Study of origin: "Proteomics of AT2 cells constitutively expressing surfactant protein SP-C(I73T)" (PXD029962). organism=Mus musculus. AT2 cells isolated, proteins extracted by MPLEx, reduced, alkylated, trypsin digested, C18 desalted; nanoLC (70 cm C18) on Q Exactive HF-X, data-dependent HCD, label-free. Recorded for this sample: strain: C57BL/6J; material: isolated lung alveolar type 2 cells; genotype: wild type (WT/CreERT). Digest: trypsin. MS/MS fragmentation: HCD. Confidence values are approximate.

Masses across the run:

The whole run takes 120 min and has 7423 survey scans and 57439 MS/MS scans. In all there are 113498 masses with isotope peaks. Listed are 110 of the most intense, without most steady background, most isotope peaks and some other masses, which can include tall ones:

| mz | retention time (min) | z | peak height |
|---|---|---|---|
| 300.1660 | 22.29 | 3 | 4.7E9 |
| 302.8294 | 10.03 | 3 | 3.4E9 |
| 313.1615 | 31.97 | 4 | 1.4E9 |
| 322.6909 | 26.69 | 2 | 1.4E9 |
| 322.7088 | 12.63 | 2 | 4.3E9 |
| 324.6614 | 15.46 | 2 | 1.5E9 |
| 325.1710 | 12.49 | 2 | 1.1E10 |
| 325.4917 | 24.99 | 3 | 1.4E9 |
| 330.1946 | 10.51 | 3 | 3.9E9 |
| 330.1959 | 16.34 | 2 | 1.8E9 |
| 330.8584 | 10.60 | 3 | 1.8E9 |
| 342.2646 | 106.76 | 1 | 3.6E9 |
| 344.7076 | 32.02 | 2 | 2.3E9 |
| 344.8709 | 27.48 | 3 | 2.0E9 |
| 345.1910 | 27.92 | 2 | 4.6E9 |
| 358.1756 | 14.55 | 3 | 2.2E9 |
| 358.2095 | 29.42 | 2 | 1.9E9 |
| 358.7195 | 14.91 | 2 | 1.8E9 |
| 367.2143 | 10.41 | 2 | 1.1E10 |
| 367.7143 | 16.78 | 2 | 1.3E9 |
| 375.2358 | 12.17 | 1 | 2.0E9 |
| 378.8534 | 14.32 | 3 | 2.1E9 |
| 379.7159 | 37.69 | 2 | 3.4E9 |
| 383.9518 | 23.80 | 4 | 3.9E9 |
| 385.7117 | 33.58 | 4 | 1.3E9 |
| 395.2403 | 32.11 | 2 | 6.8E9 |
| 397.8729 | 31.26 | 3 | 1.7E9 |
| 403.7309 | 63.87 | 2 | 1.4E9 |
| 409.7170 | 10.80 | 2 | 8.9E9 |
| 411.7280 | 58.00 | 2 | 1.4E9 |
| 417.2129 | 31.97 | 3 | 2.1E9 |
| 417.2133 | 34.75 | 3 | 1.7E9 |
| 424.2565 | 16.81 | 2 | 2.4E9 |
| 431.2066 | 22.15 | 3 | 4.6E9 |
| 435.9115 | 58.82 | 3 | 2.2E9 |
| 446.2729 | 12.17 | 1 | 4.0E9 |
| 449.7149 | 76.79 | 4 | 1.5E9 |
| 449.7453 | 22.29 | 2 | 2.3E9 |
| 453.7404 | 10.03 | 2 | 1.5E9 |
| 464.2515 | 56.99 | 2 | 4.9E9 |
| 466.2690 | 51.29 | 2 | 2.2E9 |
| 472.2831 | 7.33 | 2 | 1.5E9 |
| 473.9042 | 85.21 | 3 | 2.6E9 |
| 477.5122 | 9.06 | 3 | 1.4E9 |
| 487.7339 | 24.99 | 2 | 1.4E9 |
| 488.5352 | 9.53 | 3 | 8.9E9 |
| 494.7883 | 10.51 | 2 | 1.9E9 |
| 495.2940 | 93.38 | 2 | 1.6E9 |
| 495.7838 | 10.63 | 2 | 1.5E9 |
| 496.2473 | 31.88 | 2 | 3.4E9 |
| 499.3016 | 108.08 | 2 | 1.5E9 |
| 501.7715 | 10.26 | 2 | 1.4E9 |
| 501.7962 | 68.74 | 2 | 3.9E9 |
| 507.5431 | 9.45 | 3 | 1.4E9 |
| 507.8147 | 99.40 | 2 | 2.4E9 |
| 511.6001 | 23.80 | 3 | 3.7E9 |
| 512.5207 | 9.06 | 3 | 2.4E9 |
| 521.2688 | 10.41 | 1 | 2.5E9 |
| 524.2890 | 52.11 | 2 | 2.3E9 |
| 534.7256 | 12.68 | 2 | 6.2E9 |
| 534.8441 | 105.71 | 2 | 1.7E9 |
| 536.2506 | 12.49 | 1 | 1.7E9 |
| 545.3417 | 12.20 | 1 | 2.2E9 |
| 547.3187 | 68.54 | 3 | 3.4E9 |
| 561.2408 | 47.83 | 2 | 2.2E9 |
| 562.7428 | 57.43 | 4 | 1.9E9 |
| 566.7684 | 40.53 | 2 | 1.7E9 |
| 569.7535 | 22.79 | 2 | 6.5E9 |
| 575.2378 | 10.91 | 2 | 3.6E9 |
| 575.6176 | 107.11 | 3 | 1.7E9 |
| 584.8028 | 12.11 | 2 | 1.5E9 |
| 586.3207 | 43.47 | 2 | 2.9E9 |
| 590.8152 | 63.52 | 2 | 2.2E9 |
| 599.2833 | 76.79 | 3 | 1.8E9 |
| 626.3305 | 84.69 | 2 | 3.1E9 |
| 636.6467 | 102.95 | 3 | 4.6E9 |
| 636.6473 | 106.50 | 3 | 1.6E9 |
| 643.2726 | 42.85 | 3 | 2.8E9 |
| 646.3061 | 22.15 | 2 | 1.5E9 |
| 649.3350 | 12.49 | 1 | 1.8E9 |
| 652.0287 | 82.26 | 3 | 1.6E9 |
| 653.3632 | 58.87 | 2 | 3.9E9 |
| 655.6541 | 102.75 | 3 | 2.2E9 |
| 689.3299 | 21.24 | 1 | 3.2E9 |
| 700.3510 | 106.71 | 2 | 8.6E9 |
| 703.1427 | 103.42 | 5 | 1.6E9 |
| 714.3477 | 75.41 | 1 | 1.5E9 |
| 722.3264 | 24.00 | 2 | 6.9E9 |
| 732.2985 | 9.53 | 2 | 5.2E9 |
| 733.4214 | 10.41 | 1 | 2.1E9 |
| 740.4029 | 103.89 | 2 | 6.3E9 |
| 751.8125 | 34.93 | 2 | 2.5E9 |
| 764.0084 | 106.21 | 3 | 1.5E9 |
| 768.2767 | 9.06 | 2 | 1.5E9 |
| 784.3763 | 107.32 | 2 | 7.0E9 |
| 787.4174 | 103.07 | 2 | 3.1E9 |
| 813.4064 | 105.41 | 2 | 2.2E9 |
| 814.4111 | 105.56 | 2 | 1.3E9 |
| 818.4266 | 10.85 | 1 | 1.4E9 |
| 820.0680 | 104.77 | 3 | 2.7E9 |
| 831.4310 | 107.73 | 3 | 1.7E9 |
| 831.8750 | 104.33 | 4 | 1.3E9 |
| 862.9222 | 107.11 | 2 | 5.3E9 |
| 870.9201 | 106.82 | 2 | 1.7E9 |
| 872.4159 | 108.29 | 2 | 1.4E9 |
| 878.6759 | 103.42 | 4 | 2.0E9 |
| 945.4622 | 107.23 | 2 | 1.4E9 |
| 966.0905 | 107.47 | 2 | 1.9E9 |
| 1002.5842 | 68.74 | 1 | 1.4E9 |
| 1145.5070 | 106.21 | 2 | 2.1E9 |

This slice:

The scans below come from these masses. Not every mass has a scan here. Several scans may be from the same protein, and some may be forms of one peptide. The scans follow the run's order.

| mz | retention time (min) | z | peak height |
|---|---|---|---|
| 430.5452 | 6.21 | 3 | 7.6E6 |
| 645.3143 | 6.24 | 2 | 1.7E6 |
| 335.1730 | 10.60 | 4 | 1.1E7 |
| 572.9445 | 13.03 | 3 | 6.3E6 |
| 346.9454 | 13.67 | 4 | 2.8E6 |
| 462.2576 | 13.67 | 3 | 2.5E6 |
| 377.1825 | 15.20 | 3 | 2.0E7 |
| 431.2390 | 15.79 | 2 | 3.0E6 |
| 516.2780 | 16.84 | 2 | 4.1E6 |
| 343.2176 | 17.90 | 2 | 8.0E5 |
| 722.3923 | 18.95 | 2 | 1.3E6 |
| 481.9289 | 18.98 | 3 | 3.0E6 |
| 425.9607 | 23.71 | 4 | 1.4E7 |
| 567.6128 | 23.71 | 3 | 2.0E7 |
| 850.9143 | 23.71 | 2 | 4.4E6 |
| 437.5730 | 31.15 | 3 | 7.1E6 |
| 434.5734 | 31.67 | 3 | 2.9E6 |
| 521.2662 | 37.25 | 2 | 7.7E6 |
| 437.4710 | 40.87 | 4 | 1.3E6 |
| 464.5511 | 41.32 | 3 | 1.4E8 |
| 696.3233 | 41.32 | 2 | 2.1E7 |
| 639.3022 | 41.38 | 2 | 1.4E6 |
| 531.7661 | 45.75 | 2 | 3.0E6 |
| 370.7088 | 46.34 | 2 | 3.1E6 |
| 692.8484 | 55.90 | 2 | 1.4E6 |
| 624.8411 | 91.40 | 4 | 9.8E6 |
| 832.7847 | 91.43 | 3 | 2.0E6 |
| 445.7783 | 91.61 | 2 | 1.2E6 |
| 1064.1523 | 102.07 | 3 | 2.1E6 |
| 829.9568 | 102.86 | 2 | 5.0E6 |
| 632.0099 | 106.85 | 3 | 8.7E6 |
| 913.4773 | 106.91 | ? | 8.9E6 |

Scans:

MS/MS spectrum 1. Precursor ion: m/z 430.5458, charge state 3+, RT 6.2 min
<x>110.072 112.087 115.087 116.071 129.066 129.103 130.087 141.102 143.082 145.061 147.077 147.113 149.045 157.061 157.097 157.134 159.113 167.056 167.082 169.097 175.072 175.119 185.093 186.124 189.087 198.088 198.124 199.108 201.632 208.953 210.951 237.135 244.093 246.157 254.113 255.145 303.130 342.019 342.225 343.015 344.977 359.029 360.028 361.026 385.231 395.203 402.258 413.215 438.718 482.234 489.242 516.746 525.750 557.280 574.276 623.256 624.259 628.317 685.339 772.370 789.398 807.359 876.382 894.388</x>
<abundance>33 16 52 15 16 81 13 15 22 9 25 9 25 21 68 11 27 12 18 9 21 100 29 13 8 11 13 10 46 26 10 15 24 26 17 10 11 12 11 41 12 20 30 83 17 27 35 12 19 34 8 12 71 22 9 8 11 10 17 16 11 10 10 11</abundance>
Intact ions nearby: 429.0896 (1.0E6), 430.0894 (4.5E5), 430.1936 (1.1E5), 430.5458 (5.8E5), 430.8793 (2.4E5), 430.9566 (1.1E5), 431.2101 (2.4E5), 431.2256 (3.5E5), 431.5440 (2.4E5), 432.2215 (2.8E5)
Labelled peaks:
- y1, 175.119
- y3, 402.258
- y3^2+, 201.632
- y8, 789.398
- y8^2+, 395.203
- y9^2+, 438.718
- y10^2+, 482.234
- y11^2+, 525.750
- y12^2+, 574.276
- b2, 143.082
- y3-NH3, 385.231
- y5-NH3, 557.280
- y6-NH3, 628.317
- y7-NH3, 685.339
- y8-NH3, 772.370
- y11-H2O^2+, 516.746
- a2, 115.087
- int. AGD, 244.093
- int. SSGA, 303.130
- immonium R-NH3, 112.087
Ranking:
1) AAPSSSSGAGDARR	firm, 99%

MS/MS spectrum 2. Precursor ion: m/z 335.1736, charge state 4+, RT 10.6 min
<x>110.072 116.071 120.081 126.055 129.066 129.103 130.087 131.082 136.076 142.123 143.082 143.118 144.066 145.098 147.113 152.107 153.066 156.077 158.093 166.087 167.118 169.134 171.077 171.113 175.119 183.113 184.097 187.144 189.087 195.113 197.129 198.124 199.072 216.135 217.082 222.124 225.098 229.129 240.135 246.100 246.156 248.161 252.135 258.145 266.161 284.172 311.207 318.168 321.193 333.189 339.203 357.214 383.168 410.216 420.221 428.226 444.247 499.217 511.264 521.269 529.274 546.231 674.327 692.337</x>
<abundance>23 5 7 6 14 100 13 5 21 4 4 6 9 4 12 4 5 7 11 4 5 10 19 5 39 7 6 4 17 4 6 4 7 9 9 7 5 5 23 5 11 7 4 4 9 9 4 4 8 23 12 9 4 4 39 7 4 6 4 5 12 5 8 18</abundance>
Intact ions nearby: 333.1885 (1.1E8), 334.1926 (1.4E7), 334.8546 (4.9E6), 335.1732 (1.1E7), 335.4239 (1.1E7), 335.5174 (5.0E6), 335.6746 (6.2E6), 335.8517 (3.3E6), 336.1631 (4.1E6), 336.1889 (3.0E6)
Labelled peaks:
- y1, 147.113
- y2, 284.172
- y4, 428.226
- y5, 529.274
- y6, 692.337
- y1-H2O, 129.103
- y1-NH3, 130.087
- y2-H2O, 266.161
- y4-H2O, 410.216
- y5-H2O, 511.264
- y6-H2O, 674.327
- b2-H2O, 197.129
- a2, 187.144
- int. TGSH, 383.168
- immonium H, 110.072
- immonium Y, 136.076
Ranking:
1) LTDTSKYTGSHK	good, 90%

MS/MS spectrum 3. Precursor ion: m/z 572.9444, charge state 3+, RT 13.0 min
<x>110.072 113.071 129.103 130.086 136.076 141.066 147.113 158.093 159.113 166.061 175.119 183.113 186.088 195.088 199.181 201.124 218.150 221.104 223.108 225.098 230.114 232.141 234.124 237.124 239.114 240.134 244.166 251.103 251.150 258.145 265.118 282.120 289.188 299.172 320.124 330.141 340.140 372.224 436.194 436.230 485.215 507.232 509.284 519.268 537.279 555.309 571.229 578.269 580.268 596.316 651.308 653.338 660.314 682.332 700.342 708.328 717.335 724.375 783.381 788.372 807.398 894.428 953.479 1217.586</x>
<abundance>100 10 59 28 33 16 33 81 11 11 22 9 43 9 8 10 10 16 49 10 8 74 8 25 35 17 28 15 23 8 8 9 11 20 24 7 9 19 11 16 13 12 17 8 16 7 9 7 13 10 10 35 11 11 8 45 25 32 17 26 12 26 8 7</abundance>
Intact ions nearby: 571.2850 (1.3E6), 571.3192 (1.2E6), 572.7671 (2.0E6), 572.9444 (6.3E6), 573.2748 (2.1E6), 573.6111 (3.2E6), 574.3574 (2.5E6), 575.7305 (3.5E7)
Labelled peaks:
- y1, 147.113
- y2, 218.150
- y3, 289.188
- y6, 660.314
- y7, 717.335
- y8, 788.372
- b2, 186.088
- b3, 299.172
- b4, 436.230
- b5, 537.279
- b6, 700.342
- y1-H2O, 129.103
- y1-NH3, 130.086
- y2-NH3, 201.124
- y4-CH4SO, 372.224
- y6-CH4SO, 596.316
- y7-CH4SO, 653.338
- y8-CH4SO, 724.375
- y10-CH4SO, 953.479
- y12-CH4SO, 1217.586
- b5-H2O, 519.268
- b6-H2O, 682.332
- b7-H2O, 783.381
- a2, 158.093
- a5, 509.284
- int. GSH, 282.120
- immonium H, 110.072
- immonium Y, 136.076
Ranking:
1) NAIHTYTQAGSHM(+15.99)AAK	firm, 98%
Probably mixed in: SYSVGASGSSSR (2+, m/z 572.77): y1 175.119, b2 251.103, y6 580.268, y7 651.308, y8 708.328, y9 807.398, y10 894.428

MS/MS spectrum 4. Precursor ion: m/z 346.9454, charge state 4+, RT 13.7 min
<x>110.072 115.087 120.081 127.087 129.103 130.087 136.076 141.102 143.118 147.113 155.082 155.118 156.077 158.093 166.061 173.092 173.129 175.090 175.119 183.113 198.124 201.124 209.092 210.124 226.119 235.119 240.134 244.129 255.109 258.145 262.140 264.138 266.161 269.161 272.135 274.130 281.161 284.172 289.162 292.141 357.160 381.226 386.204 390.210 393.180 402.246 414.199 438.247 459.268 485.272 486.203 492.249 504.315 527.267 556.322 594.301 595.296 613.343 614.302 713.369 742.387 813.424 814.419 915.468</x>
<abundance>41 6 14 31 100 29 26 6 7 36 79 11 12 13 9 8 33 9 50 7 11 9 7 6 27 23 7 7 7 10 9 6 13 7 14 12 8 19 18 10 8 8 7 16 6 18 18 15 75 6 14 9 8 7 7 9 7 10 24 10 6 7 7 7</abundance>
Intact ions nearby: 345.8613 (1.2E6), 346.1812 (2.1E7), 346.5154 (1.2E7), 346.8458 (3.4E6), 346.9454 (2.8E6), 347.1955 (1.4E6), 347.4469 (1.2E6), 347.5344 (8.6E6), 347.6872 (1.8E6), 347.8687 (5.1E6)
Labelled peaks:
- y1, 175.119
- y3, 390.210
- y4, 527.267
- y4^2+, 264.138
- y5, 614.302
- y6, 713.369
- y7, 814.419
- y8, 915.468
- y1-NH3, 158.093
- immonium H, 110.072
Ranking:
1) LLDKTTVSHNTR	firm, 98%
Probably mixed in: VKAEGPGLNR (3+, m/z 347.53): y2 289.162, y3 402.246, y4 459.268, b5 485.272, y5 556.322, y6 613.343, y7 742.387, y8 813.424

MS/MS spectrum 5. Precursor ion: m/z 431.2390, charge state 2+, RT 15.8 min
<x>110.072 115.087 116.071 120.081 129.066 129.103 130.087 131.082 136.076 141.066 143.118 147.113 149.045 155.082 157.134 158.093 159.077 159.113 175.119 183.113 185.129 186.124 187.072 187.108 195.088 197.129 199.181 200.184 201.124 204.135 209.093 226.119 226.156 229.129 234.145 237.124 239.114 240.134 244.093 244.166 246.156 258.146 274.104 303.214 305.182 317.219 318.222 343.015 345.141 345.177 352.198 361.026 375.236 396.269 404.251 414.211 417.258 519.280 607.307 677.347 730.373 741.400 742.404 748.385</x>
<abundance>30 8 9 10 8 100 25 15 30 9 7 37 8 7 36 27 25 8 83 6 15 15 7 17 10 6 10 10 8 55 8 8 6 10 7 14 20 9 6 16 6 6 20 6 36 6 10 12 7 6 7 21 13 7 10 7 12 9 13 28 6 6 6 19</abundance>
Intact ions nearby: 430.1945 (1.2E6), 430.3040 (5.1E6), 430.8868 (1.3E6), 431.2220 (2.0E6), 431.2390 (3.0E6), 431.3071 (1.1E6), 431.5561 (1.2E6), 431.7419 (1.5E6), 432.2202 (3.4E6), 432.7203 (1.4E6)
Labelled peaks:
- y1, 147.113
- y2, 204.135
- y3, 305.182
- y4, 404.251
- y5, 519.280
- y7, 677.347
- y8, 748.385
- b2, 185.129
- y1-H2O, 129.103
- y1-NH3, 130.087
- y2-H2O, 186.124
- y2-NH3, 187.108
- y8-H2O, 730.373
- a2, 157.134
- a3, 244.166
- int. VTG-H2O, 240.134
- int. VTG, 258.146
- int. SAD, 274.104
- int. ASAD, 345.141
Ranking:
1) LASADVTGK	firm, 99%

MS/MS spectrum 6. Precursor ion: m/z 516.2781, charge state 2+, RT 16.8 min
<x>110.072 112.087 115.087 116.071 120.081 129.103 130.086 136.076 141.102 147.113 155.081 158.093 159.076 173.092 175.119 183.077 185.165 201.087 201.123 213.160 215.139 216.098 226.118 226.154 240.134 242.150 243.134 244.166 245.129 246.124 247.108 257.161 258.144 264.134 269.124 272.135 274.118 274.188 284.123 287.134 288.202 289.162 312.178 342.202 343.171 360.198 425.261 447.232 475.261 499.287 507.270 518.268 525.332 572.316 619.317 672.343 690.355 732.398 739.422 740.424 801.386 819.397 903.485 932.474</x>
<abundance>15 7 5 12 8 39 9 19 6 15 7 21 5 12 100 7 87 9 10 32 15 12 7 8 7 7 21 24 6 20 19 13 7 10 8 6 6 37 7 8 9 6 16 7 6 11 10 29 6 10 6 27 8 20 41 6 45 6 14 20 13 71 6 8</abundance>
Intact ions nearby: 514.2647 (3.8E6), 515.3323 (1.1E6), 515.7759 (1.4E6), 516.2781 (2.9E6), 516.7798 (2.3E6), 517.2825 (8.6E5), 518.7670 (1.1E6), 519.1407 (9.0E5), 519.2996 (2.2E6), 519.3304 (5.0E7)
Labelled peaks:
- y1, 175.119
- y3, 289.162
- y4, 360.198
- y5, 447.232
- y6, 518.268
- y7, 619.317
- y8, 690.355
- y9, 819.397
- y10, 932.474
- b2, 213.160
- b3, 342.202
- y1-NH3, 158.093
- y3-NH3, 272.135
- y4-NH3, 343.171
- y9-H2O, 801.386
- a2, 185.165
- prec-H2O^2+, 507.270
- int. AT-H2O, 155.081
- int. AS, 159.076
- int. AT, 173.092
- int. EA-H2O, 183.077
- int. EA, 201.087
- int. LE-CO, 215.139
- int. SAG, 216.098
- int. LE, 243.134
- int. ASAG, 287.134
- immonium R-NH3, 112.087
Ranking:
1) VLEATASAGGR	firm, 99%

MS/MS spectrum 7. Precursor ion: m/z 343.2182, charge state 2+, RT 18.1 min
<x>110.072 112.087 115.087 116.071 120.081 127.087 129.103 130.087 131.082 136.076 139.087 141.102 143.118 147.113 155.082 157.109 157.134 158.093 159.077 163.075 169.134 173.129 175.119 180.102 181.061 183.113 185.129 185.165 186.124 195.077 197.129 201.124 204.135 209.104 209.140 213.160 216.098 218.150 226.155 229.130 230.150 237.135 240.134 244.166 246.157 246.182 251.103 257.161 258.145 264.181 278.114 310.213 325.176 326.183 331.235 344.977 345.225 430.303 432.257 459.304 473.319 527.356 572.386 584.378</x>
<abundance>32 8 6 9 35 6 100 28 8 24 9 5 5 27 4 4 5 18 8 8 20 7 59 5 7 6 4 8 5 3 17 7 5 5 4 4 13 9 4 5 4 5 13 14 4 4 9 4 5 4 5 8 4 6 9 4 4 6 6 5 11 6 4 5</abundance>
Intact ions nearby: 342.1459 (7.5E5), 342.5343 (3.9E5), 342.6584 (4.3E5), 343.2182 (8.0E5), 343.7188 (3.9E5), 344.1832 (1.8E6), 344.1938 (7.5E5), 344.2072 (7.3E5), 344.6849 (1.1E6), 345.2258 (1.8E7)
Labelled peaks:
- y1, 147.113
- y2, 218.150
- y3, 331.235
- y4, 430.303
- y5, 527.356
- y5^2+, 264.181
- y6, 584.378
- b2, 159.077
- y1-H2O, 129.103
- y1-NH3, 130.087
- y2-NH3, 201.124
- a2, 131.082
Ranking:
1) TGPVLAK	firm, 99%

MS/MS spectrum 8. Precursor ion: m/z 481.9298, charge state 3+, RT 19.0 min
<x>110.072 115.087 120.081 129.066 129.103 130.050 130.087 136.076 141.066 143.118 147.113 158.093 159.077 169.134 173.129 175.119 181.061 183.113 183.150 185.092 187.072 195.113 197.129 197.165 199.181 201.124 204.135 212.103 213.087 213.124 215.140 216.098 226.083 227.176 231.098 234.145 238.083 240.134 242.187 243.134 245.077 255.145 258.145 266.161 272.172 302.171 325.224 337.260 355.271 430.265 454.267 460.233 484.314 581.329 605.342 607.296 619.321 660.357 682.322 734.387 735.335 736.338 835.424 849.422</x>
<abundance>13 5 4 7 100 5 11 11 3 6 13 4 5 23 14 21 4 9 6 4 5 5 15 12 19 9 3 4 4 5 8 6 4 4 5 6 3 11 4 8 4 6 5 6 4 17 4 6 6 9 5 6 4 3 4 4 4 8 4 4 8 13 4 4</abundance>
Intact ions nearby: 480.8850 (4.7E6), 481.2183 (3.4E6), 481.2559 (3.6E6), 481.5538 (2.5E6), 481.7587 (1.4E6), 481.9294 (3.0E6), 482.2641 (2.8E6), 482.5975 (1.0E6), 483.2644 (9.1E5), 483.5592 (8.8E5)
Labelled peaks:
- y3, 302.171
- y4, 430.265
- y6, 660.357
- b2, 242.187
- b3, 355.271
- b4, 484.314
- b3-H2O, 337.260
- b3-H2O^2+, 169.134
- b4-NH3^2+, 234.145
- b5-NH3, 581.329
Ranking:
1) KIIENGETEKPVS	firm, 99%

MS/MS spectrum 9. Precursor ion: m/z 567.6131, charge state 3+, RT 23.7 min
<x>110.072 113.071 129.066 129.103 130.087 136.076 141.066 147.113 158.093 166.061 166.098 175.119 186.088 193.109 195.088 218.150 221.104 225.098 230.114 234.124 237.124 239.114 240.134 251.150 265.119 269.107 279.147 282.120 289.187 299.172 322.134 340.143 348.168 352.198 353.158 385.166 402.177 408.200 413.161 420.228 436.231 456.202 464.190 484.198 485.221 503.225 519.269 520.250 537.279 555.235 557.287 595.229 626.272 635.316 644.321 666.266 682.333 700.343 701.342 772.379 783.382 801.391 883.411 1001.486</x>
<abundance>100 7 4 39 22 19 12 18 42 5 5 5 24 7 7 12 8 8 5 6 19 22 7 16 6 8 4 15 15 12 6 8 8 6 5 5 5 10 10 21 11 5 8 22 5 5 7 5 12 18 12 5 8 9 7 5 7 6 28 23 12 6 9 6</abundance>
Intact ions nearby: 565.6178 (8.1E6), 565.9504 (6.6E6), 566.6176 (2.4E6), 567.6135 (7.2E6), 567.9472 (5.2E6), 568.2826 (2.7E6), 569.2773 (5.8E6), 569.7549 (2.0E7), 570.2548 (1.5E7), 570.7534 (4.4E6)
Relative to scan 3, this peptide measures about 15.99 Da lighter. Recurring here: that scan's b2, b3, b4, b5, b6, y1, y2 and y3. Shifted by that mass: scan 3's y6 to 644.321, y7 to 701.342, y8 to 772.379.
Labelled peaks:
- y1, 147.113
- y2, 218.150
- y3, 289.187
- y4, 420.228
- y5, 557.287
- y5^2+, 279.147
- y6, 644.321
- y7, 701.342
- y8, 772.379
- y10, 1001.486
- b2, 186.088
- b3, 299.172
- b4, 436.231
- b5, 537.279
- b6, 700.343
- b7, 801.391
- y1-H2O, 129.103
- y1-NH3, 130.087
- y9-NH3, 883.411
- b5-H2O, 519.269
- b5-NH3, 520.250
- b6-H2O, 682.333
- b7-H2O, 783.382
- a2, 158.093
- int. AG, 129.066
- int. HT-H2O, 221.104
- int. SH, 225.098
- int. TQ, 230.114
- int. TY-CO, 237.124
- int. HT, 239.114
- int. IH, 251.150
- int. TY, 265.119
- int. HM, 269.107
- int. GSH, 282.120
- int. HMA, 340.143
- int. IHT, 352.198
- int. AGSH, 353.158
- int. HTY, 402.177
- int. GSHM, 413.161
- int. HTYT, 503.225
- immonium H, 110.072
- immonium Y, 136.076
Ranking:
1) NAIHTYTQAGSHMAAK	firm, 99%

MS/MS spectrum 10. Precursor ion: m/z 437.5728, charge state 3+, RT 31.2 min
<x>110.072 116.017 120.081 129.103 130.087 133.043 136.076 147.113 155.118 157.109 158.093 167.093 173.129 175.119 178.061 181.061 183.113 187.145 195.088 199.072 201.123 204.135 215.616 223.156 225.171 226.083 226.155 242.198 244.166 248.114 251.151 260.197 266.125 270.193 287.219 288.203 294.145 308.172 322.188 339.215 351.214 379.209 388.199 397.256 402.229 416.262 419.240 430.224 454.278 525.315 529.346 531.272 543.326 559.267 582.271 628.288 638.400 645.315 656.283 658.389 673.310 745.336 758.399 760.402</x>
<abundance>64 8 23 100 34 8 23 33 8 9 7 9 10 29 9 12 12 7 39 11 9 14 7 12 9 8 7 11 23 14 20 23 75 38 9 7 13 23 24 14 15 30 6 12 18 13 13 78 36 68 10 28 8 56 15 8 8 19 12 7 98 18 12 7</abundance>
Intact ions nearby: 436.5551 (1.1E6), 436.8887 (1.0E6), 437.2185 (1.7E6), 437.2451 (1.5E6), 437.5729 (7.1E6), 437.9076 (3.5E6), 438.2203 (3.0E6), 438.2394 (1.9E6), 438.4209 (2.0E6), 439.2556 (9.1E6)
Labelled peaks:
- y1, 147.113
- y2, 260.197
- y3, 397.256
- y4, 454.278
- y5, 525.315
- y6, 638.400
- b2, 270.193
- b3, 430.224
- b3^2+, 215.616
- b4, 559.267
- b5, 673.310
- y1-H2O, 129.103
- y1-NH3, 130.087
- b5-NH3, 656.283
- a2, 242.198
- a3, 402.229
- a4, 531.272
- a5, 645.315
- int. GH-CO, 167.093
- int. GH, 195.088
- int. HL-CO, 223.156
- int. HL, 251.151
- int. AGH, 266.125
- int. GHL, 308.172
- int. IAGH, 379.209
- immonium H, 110.072
- immonium C(cam), 133.043
Ranking:
1) RLC(+57.02)ENIAGHLK	firm, 99%

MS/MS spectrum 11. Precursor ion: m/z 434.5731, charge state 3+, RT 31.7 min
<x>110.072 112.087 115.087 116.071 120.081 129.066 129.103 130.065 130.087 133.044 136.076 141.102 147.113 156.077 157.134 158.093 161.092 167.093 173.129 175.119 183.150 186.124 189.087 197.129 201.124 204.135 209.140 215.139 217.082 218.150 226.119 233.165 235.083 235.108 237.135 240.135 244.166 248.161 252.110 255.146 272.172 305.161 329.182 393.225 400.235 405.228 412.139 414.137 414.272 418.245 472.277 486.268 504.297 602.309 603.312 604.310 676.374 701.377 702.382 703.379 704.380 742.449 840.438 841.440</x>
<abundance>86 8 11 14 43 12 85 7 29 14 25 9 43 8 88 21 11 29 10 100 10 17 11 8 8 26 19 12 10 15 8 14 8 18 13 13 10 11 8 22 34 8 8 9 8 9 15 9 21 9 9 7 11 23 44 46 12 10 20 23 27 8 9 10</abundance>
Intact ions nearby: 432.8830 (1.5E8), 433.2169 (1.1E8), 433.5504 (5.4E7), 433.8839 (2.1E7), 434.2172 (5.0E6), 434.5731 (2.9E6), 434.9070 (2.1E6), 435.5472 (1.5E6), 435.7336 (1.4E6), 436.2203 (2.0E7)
Labelled peaks:
- y1, 147.113
- y2, 204.135
- y4, 414.272
- y7, 742.449
- b2, 189.087
- y1-H2O, 129.103
- y1-NH3, 130.087
- y2-H2O, 186.124
- a2, 161.092
Ranking:
1) TSELEKEAPLGK	good, 90%

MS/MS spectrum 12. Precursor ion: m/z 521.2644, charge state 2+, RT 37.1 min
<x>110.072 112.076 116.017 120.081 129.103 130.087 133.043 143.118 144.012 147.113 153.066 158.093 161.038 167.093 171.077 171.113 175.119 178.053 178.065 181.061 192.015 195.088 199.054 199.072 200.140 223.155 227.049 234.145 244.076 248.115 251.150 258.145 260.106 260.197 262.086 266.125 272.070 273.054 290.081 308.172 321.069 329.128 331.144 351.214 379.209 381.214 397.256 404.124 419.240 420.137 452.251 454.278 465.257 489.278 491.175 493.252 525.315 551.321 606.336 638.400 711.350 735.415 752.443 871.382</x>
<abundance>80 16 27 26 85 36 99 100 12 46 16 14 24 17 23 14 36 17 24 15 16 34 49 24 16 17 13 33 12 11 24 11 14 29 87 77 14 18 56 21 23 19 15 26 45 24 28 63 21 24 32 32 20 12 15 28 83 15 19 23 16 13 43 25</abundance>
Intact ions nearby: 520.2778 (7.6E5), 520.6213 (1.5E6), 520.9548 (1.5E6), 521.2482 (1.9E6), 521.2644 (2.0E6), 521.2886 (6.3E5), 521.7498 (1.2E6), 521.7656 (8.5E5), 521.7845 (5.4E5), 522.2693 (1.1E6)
Against scan 10, this peptide measures about 269.18 Da lighter. Recurring here: that scan's y1, y2, y3, y4, y5 and y6. Moved by the same mass: scan 10's b4 to 290.081 (b2 here), b5 to 404.124 (b3 here).
Labelled peaks:
- y1, 147.113
- y2, 260.197
- y3, 397.256
- y4, 454.278
- y5, 525.315
- y6, 638.400
- y7, 752.443
- b2, 290.081
- b3, 404.124
- y1-H2O, 129.103
- y1-NH3, 130.087
- y7-NH3, 735.415
- b2-H2O, 272.070
- a1, 133.043
- a2, 262.086
- int. AGH, 266.125
- int. GHL, 308.172
- int. IAGH, 379.209
- immonium H, 110.072
Ranking:
1) C(+57.02)ENIAGHLK	firm, 99%

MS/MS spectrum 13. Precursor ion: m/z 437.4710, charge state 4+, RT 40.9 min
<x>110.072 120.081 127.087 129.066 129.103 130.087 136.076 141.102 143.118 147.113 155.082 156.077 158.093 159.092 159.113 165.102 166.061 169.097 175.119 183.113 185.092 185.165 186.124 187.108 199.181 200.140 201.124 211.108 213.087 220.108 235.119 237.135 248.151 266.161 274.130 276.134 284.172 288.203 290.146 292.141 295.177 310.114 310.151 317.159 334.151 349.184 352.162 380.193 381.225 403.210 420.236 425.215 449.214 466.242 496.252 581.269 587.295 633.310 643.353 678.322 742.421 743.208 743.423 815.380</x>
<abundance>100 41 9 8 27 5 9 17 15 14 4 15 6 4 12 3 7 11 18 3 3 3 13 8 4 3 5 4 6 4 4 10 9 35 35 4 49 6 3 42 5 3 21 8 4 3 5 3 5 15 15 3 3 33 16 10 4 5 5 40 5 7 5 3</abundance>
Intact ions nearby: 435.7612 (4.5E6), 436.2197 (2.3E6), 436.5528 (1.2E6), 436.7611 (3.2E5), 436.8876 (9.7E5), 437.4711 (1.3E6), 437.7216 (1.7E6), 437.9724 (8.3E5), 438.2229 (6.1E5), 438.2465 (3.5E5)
Labelled peaks:
- y1, 175.119
- y4, 466.242
- y5, 581.269
- y6, 678.322
- y7, 815.380
- b1, 129.066
- y1-NH3, 158.093
- y4-NH3, 449.214
- a2, 200.140
- int. DVH, 352.162
- immonium H, 110.072
- immonium F, 120.081
- immonium Y, 136.076
Ranking:
1) (+57.02)-AVKNFTDVHPDYGAR	speculative, 25%
2) AVK(+57.02)NFTDVHPDYGAR	speculative, 5%

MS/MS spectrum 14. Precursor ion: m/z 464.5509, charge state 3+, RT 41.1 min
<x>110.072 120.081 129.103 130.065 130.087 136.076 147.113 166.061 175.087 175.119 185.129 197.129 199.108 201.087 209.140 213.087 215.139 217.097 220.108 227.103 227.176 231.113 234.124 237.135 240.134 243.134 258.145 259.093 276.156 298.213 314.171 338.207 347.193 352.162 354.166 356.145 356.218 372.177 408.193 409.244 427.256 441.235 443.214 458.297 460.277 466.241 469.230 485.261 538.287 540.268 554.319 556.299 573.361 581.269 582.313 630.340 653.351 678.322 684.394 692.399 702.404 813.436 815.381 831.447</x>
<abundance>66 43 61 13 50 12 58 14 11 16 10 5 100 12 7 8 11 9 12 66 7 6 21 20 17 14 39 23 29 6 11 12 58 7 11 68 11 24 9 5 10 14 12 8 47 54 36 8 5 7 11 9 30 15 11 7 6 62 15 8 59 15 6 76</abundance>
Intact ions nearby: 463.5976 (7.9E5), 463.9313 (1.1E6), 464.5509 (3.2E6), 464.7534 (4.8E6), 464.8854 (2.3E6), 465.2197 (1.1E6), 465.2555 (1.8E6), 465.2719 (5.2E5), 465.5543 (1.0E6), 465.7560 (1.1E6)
Labelled peaks:
- y1, 175.119
- y4, 466.241
- y5, 581.269
- y6, 678.322
- y7, 815.381
- y7^2+, 408.193
- a2, 234.124
- int. DVH, 352.162
- immonium H, 110.072
- immonium F, 120.081
- immonium Y, 136.076
Ranking:
1) NFTDVHPDYGAR	good, 90%

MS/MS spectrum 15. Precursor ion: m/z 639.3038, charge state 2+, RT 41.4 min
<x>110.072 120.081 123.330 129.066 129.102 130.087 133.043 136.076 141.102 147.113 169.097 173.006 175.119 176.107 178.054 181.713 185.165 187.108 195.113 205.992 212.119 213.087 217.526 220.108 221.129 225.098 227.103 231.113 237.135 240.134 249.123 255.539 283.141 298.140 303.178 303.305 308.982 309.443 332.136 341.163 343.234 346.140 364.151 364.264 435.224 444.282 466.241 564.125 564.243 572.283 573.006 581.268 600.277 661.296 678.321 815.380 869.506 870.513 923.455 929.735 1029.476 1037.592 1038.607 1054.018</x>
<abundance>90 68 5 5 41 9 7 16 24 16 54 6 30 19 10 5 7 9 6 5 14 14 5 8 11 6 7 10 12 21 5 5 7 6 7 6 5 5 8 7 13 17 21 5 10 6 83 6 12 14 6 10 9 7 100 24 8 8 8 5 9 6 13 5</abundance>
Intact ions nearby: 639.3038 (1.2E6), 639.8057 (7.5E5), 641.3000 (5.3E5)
Relative to scan 14, this peptide measures about 114.04 Da lighter. Recurring here: that scan's y1, y4, y5, y6 and y7.
Labelled peaks:
- y1, 175.119
- y3, 303.178
- y4, 466.241
- y5, 581.268
- y6, 678.321
- y7, 815.380
- y9, 1029.476
- b2, 249.123
- b3, 364.151
- b5, 600.277
- y5-NH3, 564.243
- y6-NH3, 661.296
- b2-H2O, 231.113
- b3-H2O, 346.140
- a2, 221.129
- a5, 572.283
- int. GA, 129.066
- int. PD, 213.087
- int. VH, 237.135
- immonium H, 110.072
- immonium F, 120.081
- immonium Y, 136.076
Ranking:
1) FTDVHPDYGAR	firm, 99%

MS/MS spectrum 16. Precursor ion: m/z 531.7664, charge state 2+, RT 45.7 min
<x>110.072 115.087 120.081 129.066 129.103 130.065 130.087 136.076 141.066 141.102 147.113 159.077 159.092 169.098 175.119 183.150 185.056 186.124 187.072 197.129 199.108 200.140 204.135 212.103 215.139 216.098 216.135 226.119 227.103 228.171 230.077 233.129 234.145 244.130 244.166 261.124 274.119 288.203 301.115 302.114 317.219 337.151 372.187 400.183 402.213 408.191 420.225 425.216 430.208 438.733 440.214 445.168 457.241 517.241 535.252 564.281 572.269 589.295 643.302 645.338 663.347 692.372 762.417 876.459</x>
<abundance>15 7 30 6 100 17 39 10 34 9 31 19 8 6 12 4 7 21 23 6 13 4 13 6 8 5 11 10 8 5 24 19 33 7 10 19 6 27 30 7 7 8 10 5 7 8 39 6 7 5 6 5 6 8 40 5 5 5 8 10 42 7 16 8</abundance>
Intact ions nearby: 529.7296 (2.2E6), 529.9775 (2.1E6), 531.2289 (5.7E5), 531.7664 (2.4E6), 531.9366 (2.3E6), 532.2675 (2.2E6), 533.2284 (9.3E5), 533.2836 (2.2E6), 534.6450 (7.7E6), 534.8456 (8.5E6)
Labelled peaks:
- y1, 147.113
- y2, 234.145
- y3, 420.225
- y4, 535.252
- y5, 663.347
- y6, 762.417
- y7, 876.459
- y7^2+, 438.733
- b2, 187.072
- b3, 301.115
- b4, 400.183
- b6, 643.302
- y1-H2O, 129.103
- y1-NH3, 130.087
- y2-H2O, 216.135
- y3-H2O, 402.213
- y4-H2O, 517.241
- y5-H2O, 645.338
- a2, 159.077
- a4, 372.187
- int. VK, 228.171
- int. DN, 230.077
- int. KD, 244.130
- int. WS, 274.119
- int. DW, 302.114
- int. KDW, 430.208
- int. DNVK, 457.241
- immonium W, 159.092
Ranking:
1) ADNVKDWSK	firm, 99%

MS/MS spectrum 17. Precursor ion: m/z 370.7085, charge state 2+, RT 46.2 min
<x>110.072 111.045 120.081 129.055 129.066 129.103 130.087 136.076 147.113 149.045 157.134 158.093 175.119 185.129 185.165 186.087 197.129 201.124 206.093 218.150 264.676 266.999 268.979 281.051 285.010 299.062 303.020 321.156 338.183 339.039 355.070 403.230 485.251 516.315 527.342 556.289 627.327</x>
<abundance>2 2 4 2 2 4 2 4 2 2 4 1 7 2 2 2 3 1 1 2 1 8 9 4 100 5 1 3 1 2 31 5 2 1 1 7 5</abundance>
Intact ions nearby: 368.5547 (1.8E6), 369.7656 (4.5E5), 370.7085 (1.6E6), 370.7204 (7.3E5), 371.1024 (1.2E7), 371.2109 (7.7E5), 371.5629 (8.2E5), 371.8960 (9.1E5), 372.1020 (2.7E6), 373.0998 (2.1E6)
Labelled peaks:
- y1, 147.113
- y2, 218.150
- y4, 403.230
- y5, 516.315
- b3, 338.183
- y1-H2O, 129.103
- y1-NH3, 130.087
- y2-NH3, 201.124
- immonium H, 110.072
Ranking:
1) SHLGQAK	good, 90%

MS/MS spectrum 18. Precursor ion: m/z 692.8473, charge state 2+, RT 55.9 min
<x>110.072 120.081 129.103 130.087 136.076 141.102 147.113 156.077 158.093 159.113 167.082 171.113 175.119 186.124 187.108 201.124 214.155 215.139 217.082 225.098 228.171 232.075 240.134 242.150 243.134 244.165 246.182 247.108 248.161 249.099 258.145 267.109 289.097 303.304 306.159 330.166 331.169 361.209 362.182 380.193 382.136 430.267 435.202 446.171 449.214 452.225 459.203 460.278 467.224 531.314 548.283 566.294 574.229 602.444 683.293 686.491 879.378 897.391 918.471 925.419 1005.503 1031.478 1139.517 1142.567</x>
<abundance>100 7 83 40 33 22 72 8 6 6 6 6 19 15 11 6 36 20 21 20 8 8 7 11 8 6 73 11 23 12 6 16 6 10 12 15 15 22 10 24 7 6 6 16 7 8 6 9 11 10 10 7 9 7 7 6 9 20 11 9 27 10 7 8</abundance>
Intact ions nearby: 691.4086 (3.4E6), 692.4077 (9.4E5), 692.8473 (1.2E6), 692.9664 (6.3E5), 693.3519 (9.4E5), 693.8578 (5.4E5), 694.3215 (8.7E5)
Labelled peaks:
- y1, 147.113
- y2, 246.182
- y3, 361.209
- y4, 460.278
- y5, 531.314
- y8, 918.471
- y9, 1005.503
- y10, 1142.567
- b2, 243.134
- b3, 380.193
- b4, 467.224
- b5, 566.294
- b8, 925.419
- b10, 1139.517
- y1-H2O, 129.103
- y1-NH3, 130.087
- y2-H2O, 228.171
- b3-H2O, 362.182
- b4-H2O, 449.214
- b5-H2O, 548.283
- a2, 215.139
- int. SV-CO, 159.113
- int. AV, 171.113
- int. SV, 187.108
- int. HS, 225.098
- int. C(+57.02)A, 232.075
- int. EH-H2O, 249.099
- int. EH, 267.109
- int. QC(+57.02), 289.097
- int. C(+57.02)AVD, 446.171
- int. HSVQ, 452.225
- int. VQC(+57.02)A, 459.203
- immonium H, 110.072
Ranking:
1) LEHSVQC(+57.02)AVDVK	firm, 99%

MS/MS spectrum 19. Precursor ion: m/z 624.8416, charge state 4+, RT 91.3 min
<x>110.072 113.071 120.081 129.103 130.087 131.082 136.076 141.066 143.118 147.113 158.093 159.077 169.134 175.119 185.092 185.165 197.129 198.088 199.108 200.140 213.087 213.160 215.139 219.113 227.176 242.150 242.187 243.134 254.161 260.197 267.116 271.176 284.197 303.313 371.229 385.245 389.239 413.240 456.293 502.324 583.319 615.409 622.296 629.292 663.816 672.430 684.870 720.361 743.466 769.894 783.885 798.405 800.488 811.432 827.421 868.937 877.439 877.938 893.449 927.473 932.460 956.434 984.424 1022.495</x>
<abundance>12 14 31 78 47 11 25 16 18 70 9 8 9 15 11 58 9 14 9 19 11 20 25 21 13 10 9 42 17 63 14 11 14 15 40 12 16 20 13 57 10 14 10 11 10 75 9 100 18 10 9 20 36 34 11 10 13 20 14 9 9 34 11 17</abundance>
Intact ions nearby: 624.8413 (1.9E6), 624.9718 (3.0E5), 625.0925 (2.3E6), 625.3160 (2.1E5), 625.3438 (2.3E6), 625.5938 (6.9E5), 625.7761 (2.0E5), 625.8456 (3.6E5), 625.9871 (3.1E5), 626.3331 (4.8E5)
Labelled peaks:
- y1, 147.113
- y2, 260.197
- y3, 389.239
- y4, 502.324
- y5, 615.409
- y6, 672.430
- y7, 743.466
- y8, 800.488
- b2, 213.160
- b4, 456.293
- b7, 811.432
- b12^2+, 720.361
- b13^2+, 769.894
- b14^2+, 798.405
- b16^2+, 877.439
- y1-H2O, 129.103
- y1-NH3, 130.087
- y2-H2O, 242.187
- y3-H2O, 371.229
- b18-H2O^2+, 932.460
- a2, 185.165
- int. GT-CO, 131.082
- int. GT-H2O, 141.066
- int. GT, 159.077
- int. EL-CO, 215.139
- int. LL, 227.176
- int. AGL, 242.150
- int. EL, 243.134
- int. RP, 254.161
- int. GLL, 284.197
- int. GLLE, 413.240
- b16^2+ isotope, 877.938
Ranking:
1) IVSRPEELREDDVGTGAGLLEIK	firm, 99%

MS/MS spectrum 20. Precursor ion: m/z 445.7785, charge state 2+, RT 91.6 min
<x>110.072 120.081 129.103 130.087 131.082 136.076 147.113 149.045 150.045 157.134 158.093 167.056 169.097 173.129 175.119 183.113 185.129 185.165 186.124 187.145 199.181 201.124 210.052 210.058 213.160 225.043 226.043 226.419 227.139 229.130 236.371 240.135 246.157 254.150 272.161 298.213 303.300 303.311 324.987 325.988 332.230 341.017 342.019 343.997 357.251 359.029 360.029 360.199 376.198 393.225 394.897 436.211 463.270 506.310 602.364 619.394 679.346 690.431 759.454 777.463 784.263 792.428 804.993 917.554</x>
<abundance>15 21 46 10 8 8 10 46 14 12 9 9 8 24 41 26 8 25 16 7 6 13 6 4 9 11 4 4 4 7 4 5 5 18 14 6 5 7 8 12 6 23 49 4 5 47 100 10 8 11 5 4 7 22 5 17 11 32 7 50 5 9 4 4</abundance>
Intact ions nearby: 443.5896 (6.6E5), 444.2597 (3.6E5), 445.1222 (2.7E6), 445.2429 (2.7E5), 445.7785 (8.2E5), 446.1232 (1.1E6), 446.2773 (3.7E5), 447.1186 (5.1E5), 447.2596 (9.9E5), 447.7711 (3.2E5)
Labelled peaks:
- y1, 175.119
- y2, 246.157
- y3, 393.225
- y4, 506.310
- y5, 619.394
- y6, 690.431
- y7, 777.463
- b2, 201.124
- b3, 272.161
- y1-NH3, 158.093
- y2-NH3, 229.130
- y3-NH3, 376.198
- y5-NH3, 602.364
- y7-H2O, 759.454
- b2-H2O, 183.113
- b3-H2O, 254.150
- a2, 173.129
- int. ALI, 298.213
- immonium F, 120.081
Ranking:
1) ISALIFAR	firm, 99%

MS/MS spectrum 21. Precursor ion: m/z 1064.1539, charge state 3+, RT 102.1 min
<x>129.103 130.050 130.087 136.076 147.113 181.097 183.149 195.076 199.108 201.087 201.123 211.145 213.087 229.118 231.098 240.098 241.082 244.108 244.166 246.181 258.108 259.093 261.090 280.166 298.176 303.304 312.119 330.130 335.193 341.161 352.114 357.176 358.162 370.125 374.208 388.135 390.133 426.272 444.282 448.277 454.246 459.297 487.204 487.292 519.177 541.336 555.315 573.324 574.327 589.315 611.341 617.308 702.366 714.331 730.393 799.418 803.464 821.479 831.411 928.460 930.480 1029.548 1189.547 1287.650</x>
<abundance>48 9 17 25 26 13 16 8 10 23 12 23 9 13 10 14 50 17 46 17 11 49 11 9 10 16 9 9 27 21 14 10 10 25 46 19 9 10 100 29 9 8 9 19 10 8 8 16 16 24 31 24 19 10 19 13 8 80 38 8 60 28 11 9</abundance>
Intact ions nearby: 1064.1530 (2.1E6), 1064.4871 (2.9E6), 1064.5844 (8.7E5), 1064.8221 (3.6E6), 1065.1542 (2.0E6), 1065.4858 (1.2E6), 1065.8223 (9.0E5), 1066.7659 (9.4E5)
Labelled peaks:
- y1, 147.113
- y2, 246.181
- y4, 444.282
- y5, 573.324
- y6, 702.366
- y7, 831.411
- y8, 930.480
- y9, 1029.548
- b5, 541.336
- b7, 799.418
- b8, 928.460
- y1-H2O, 129.103
- y1-NH3, 130.087
- y4-H2O, 426.272
- y5-H2O, 555.315
- int. PTV-H2O, 280.166
- int. PTV, 298.176
- int. EEA-H2O, 312.119
- int. EEA, 330.130
- int. EQV, 357.176
- int. EVE, 358.162
- int. EEE-H2O, 370.125
- int. EEE, 388.135
- int. EEM, 390.133
- int. EVEE, 487.204
- int. EEEM, 519.177
Ranking:
1) IKAEVEEEMEEEEAEEEQVVEEEPTVK	good, 90%

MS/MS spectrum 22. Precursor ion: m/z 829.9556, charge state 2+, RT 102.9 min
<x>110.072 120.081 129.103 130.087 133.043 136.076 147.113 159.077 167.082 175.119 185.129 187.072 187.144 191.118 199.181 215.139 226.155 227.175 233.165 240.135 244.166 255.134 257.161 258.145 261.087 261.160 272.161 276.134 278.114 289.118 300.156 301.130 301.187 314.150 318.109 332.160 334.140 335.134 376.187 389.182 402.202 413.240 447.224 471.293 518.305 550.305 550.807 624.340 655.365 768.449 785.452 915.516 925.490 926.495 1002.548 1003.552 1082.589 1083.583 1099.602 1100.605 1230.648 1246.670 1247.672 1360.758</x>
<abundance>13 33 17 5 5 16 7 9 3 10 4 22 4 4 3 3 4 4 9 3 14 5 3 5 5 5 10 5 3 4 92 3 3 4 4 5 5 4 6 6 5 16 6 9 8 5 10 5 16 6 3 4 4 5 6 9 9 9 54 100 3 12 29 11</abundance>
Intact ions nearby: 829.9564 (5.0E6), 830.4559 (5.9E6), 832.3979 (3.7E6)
Labelled peaks:
- y1, 175.119
- y4, 518.305
- y5, 655.365
- y6, 768.449
- y7, 915.516
- y8, 1002.548
- y9, 1099.602
- y9^2+, 550.305
- y10, 1246.670
- b2, 187.072
- b3, 300.156
- b4, 413.240
- a2, 159.077
- a3, 272.161
- int. AI, 185.129
- int. IL-CO, 199.181
- int. IL, 227.175
- int. LF-CO, 233.165
- int. QK, 257.161
- int. LF, 261.160
- int. FPS-H2O, 314.150
- int. FPS, 332.160
- immonium H, 110.072
- immonium F, 120.081
Ranking:
1) DAILFPSFIHSQKR	tentative, 50%
2) DALLFPSFIHSQKR	tentative, 50%

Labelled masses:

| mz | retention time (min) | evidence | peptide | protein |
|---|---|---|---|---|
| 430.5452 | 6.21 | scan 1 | AAPSSSSGAGDARR | Lpcat1 |
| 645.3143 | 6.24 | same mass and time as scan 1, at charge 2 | AAPSSSSGAGDARR | Lpcat1 |
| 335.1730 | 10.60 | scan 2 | LTDTSKYTGSHK | Tppp3 |
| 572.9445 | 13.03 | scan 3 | NAIHTYTQAGSHM(+15.99)AAK | Cat |
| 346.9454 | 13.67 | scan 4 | LLDKTTVSHNTR | Cyb5r1 |
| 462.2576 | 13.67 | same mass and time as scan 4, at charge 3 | LLDKTTVSHNTR | Cyb5r1 |
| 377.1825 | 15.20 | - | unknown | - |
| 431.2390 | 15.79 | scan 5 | LASADVTGK | Wdr11 |
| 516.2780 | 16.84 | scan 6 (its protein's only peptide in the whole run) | VLEATASAGGR | Paox (rests on one peptide) |
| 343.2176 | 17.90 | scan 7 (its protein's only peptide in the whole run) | TGPVLAK | Bin3 (rests on one peptide) |
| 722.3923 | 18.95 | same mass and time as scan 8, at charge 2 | KIIENGETEKPVS | Rexo2 |
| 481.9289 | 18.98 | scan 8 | KIIENGETEKPVS | Rexo2 |
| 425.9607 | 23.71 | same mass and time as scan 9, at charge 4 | NAIHTYTQAGSHMAAK | Cat |
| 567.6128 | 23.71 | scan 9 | NAIHTYTQAGSHMAAK | Cat |
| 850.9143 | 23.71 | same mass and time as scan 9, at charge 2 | NAIHTYTQAGSHMAAK | Cat |
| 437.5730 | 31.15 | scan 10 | RLC(+57.02)ENIAGHLK | Cat |
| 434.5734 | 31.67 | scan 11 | TSELEKEAPLGK | Rsf1 |
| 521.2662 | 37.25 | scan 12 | C(+57.02)ENIAGHLK | Cat |
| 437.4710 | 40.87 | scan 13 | (+57.02)-AVKNFTDVHPDYGAR (only a guess) | Cat, if the peptide is right |
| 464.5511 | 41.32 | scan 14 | NFTDVHPDYGAR | Cat |
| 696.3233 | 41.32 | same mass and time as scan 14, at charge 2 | NFTDVHPDYGAR | Cat |
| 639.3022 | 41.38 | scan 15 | FTDVHPDYGAR | Cat |
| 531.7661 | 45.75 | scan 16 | ADNVKDWSK | Tpi1 |
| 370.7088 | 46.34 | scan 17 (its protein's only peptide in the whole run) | SHLGQAK | Trip12 (rests on one peptide) |
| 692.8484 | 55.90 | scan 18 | LEHSVQC(+57.02)AVDVK | Cat |
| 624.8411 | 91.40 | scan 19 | IVSRPEELREDDVGTGAGLLEIK | Cct3 |
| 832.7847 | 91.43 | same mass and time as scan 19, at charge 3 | IVSRPEELREDDVGTGAGLLEIK | Cct3 |
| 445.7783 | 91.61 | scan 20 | ISALIFAR | Rsph3a (or a close relative) |
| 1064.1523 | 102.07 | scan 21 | IKAEVEEEMEEEEAEEEQVVEEEPTVK | Nop58 |
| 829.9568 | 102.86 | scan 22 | DAILFPSFIHSQKR (I or L uncertain) | Cat |
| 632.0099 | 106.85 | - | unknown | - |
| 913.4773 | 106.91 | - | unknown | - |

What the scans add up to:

- Scans 3, 9, 10, 12, 14, 15, 18 and 22: 7 peptides of Catalase (Cat, P24270). These scans cover residues 157-170, 419-430, 458-468, 481-492 and 507-522 of its 527 residues. Scan 13 may belong here too.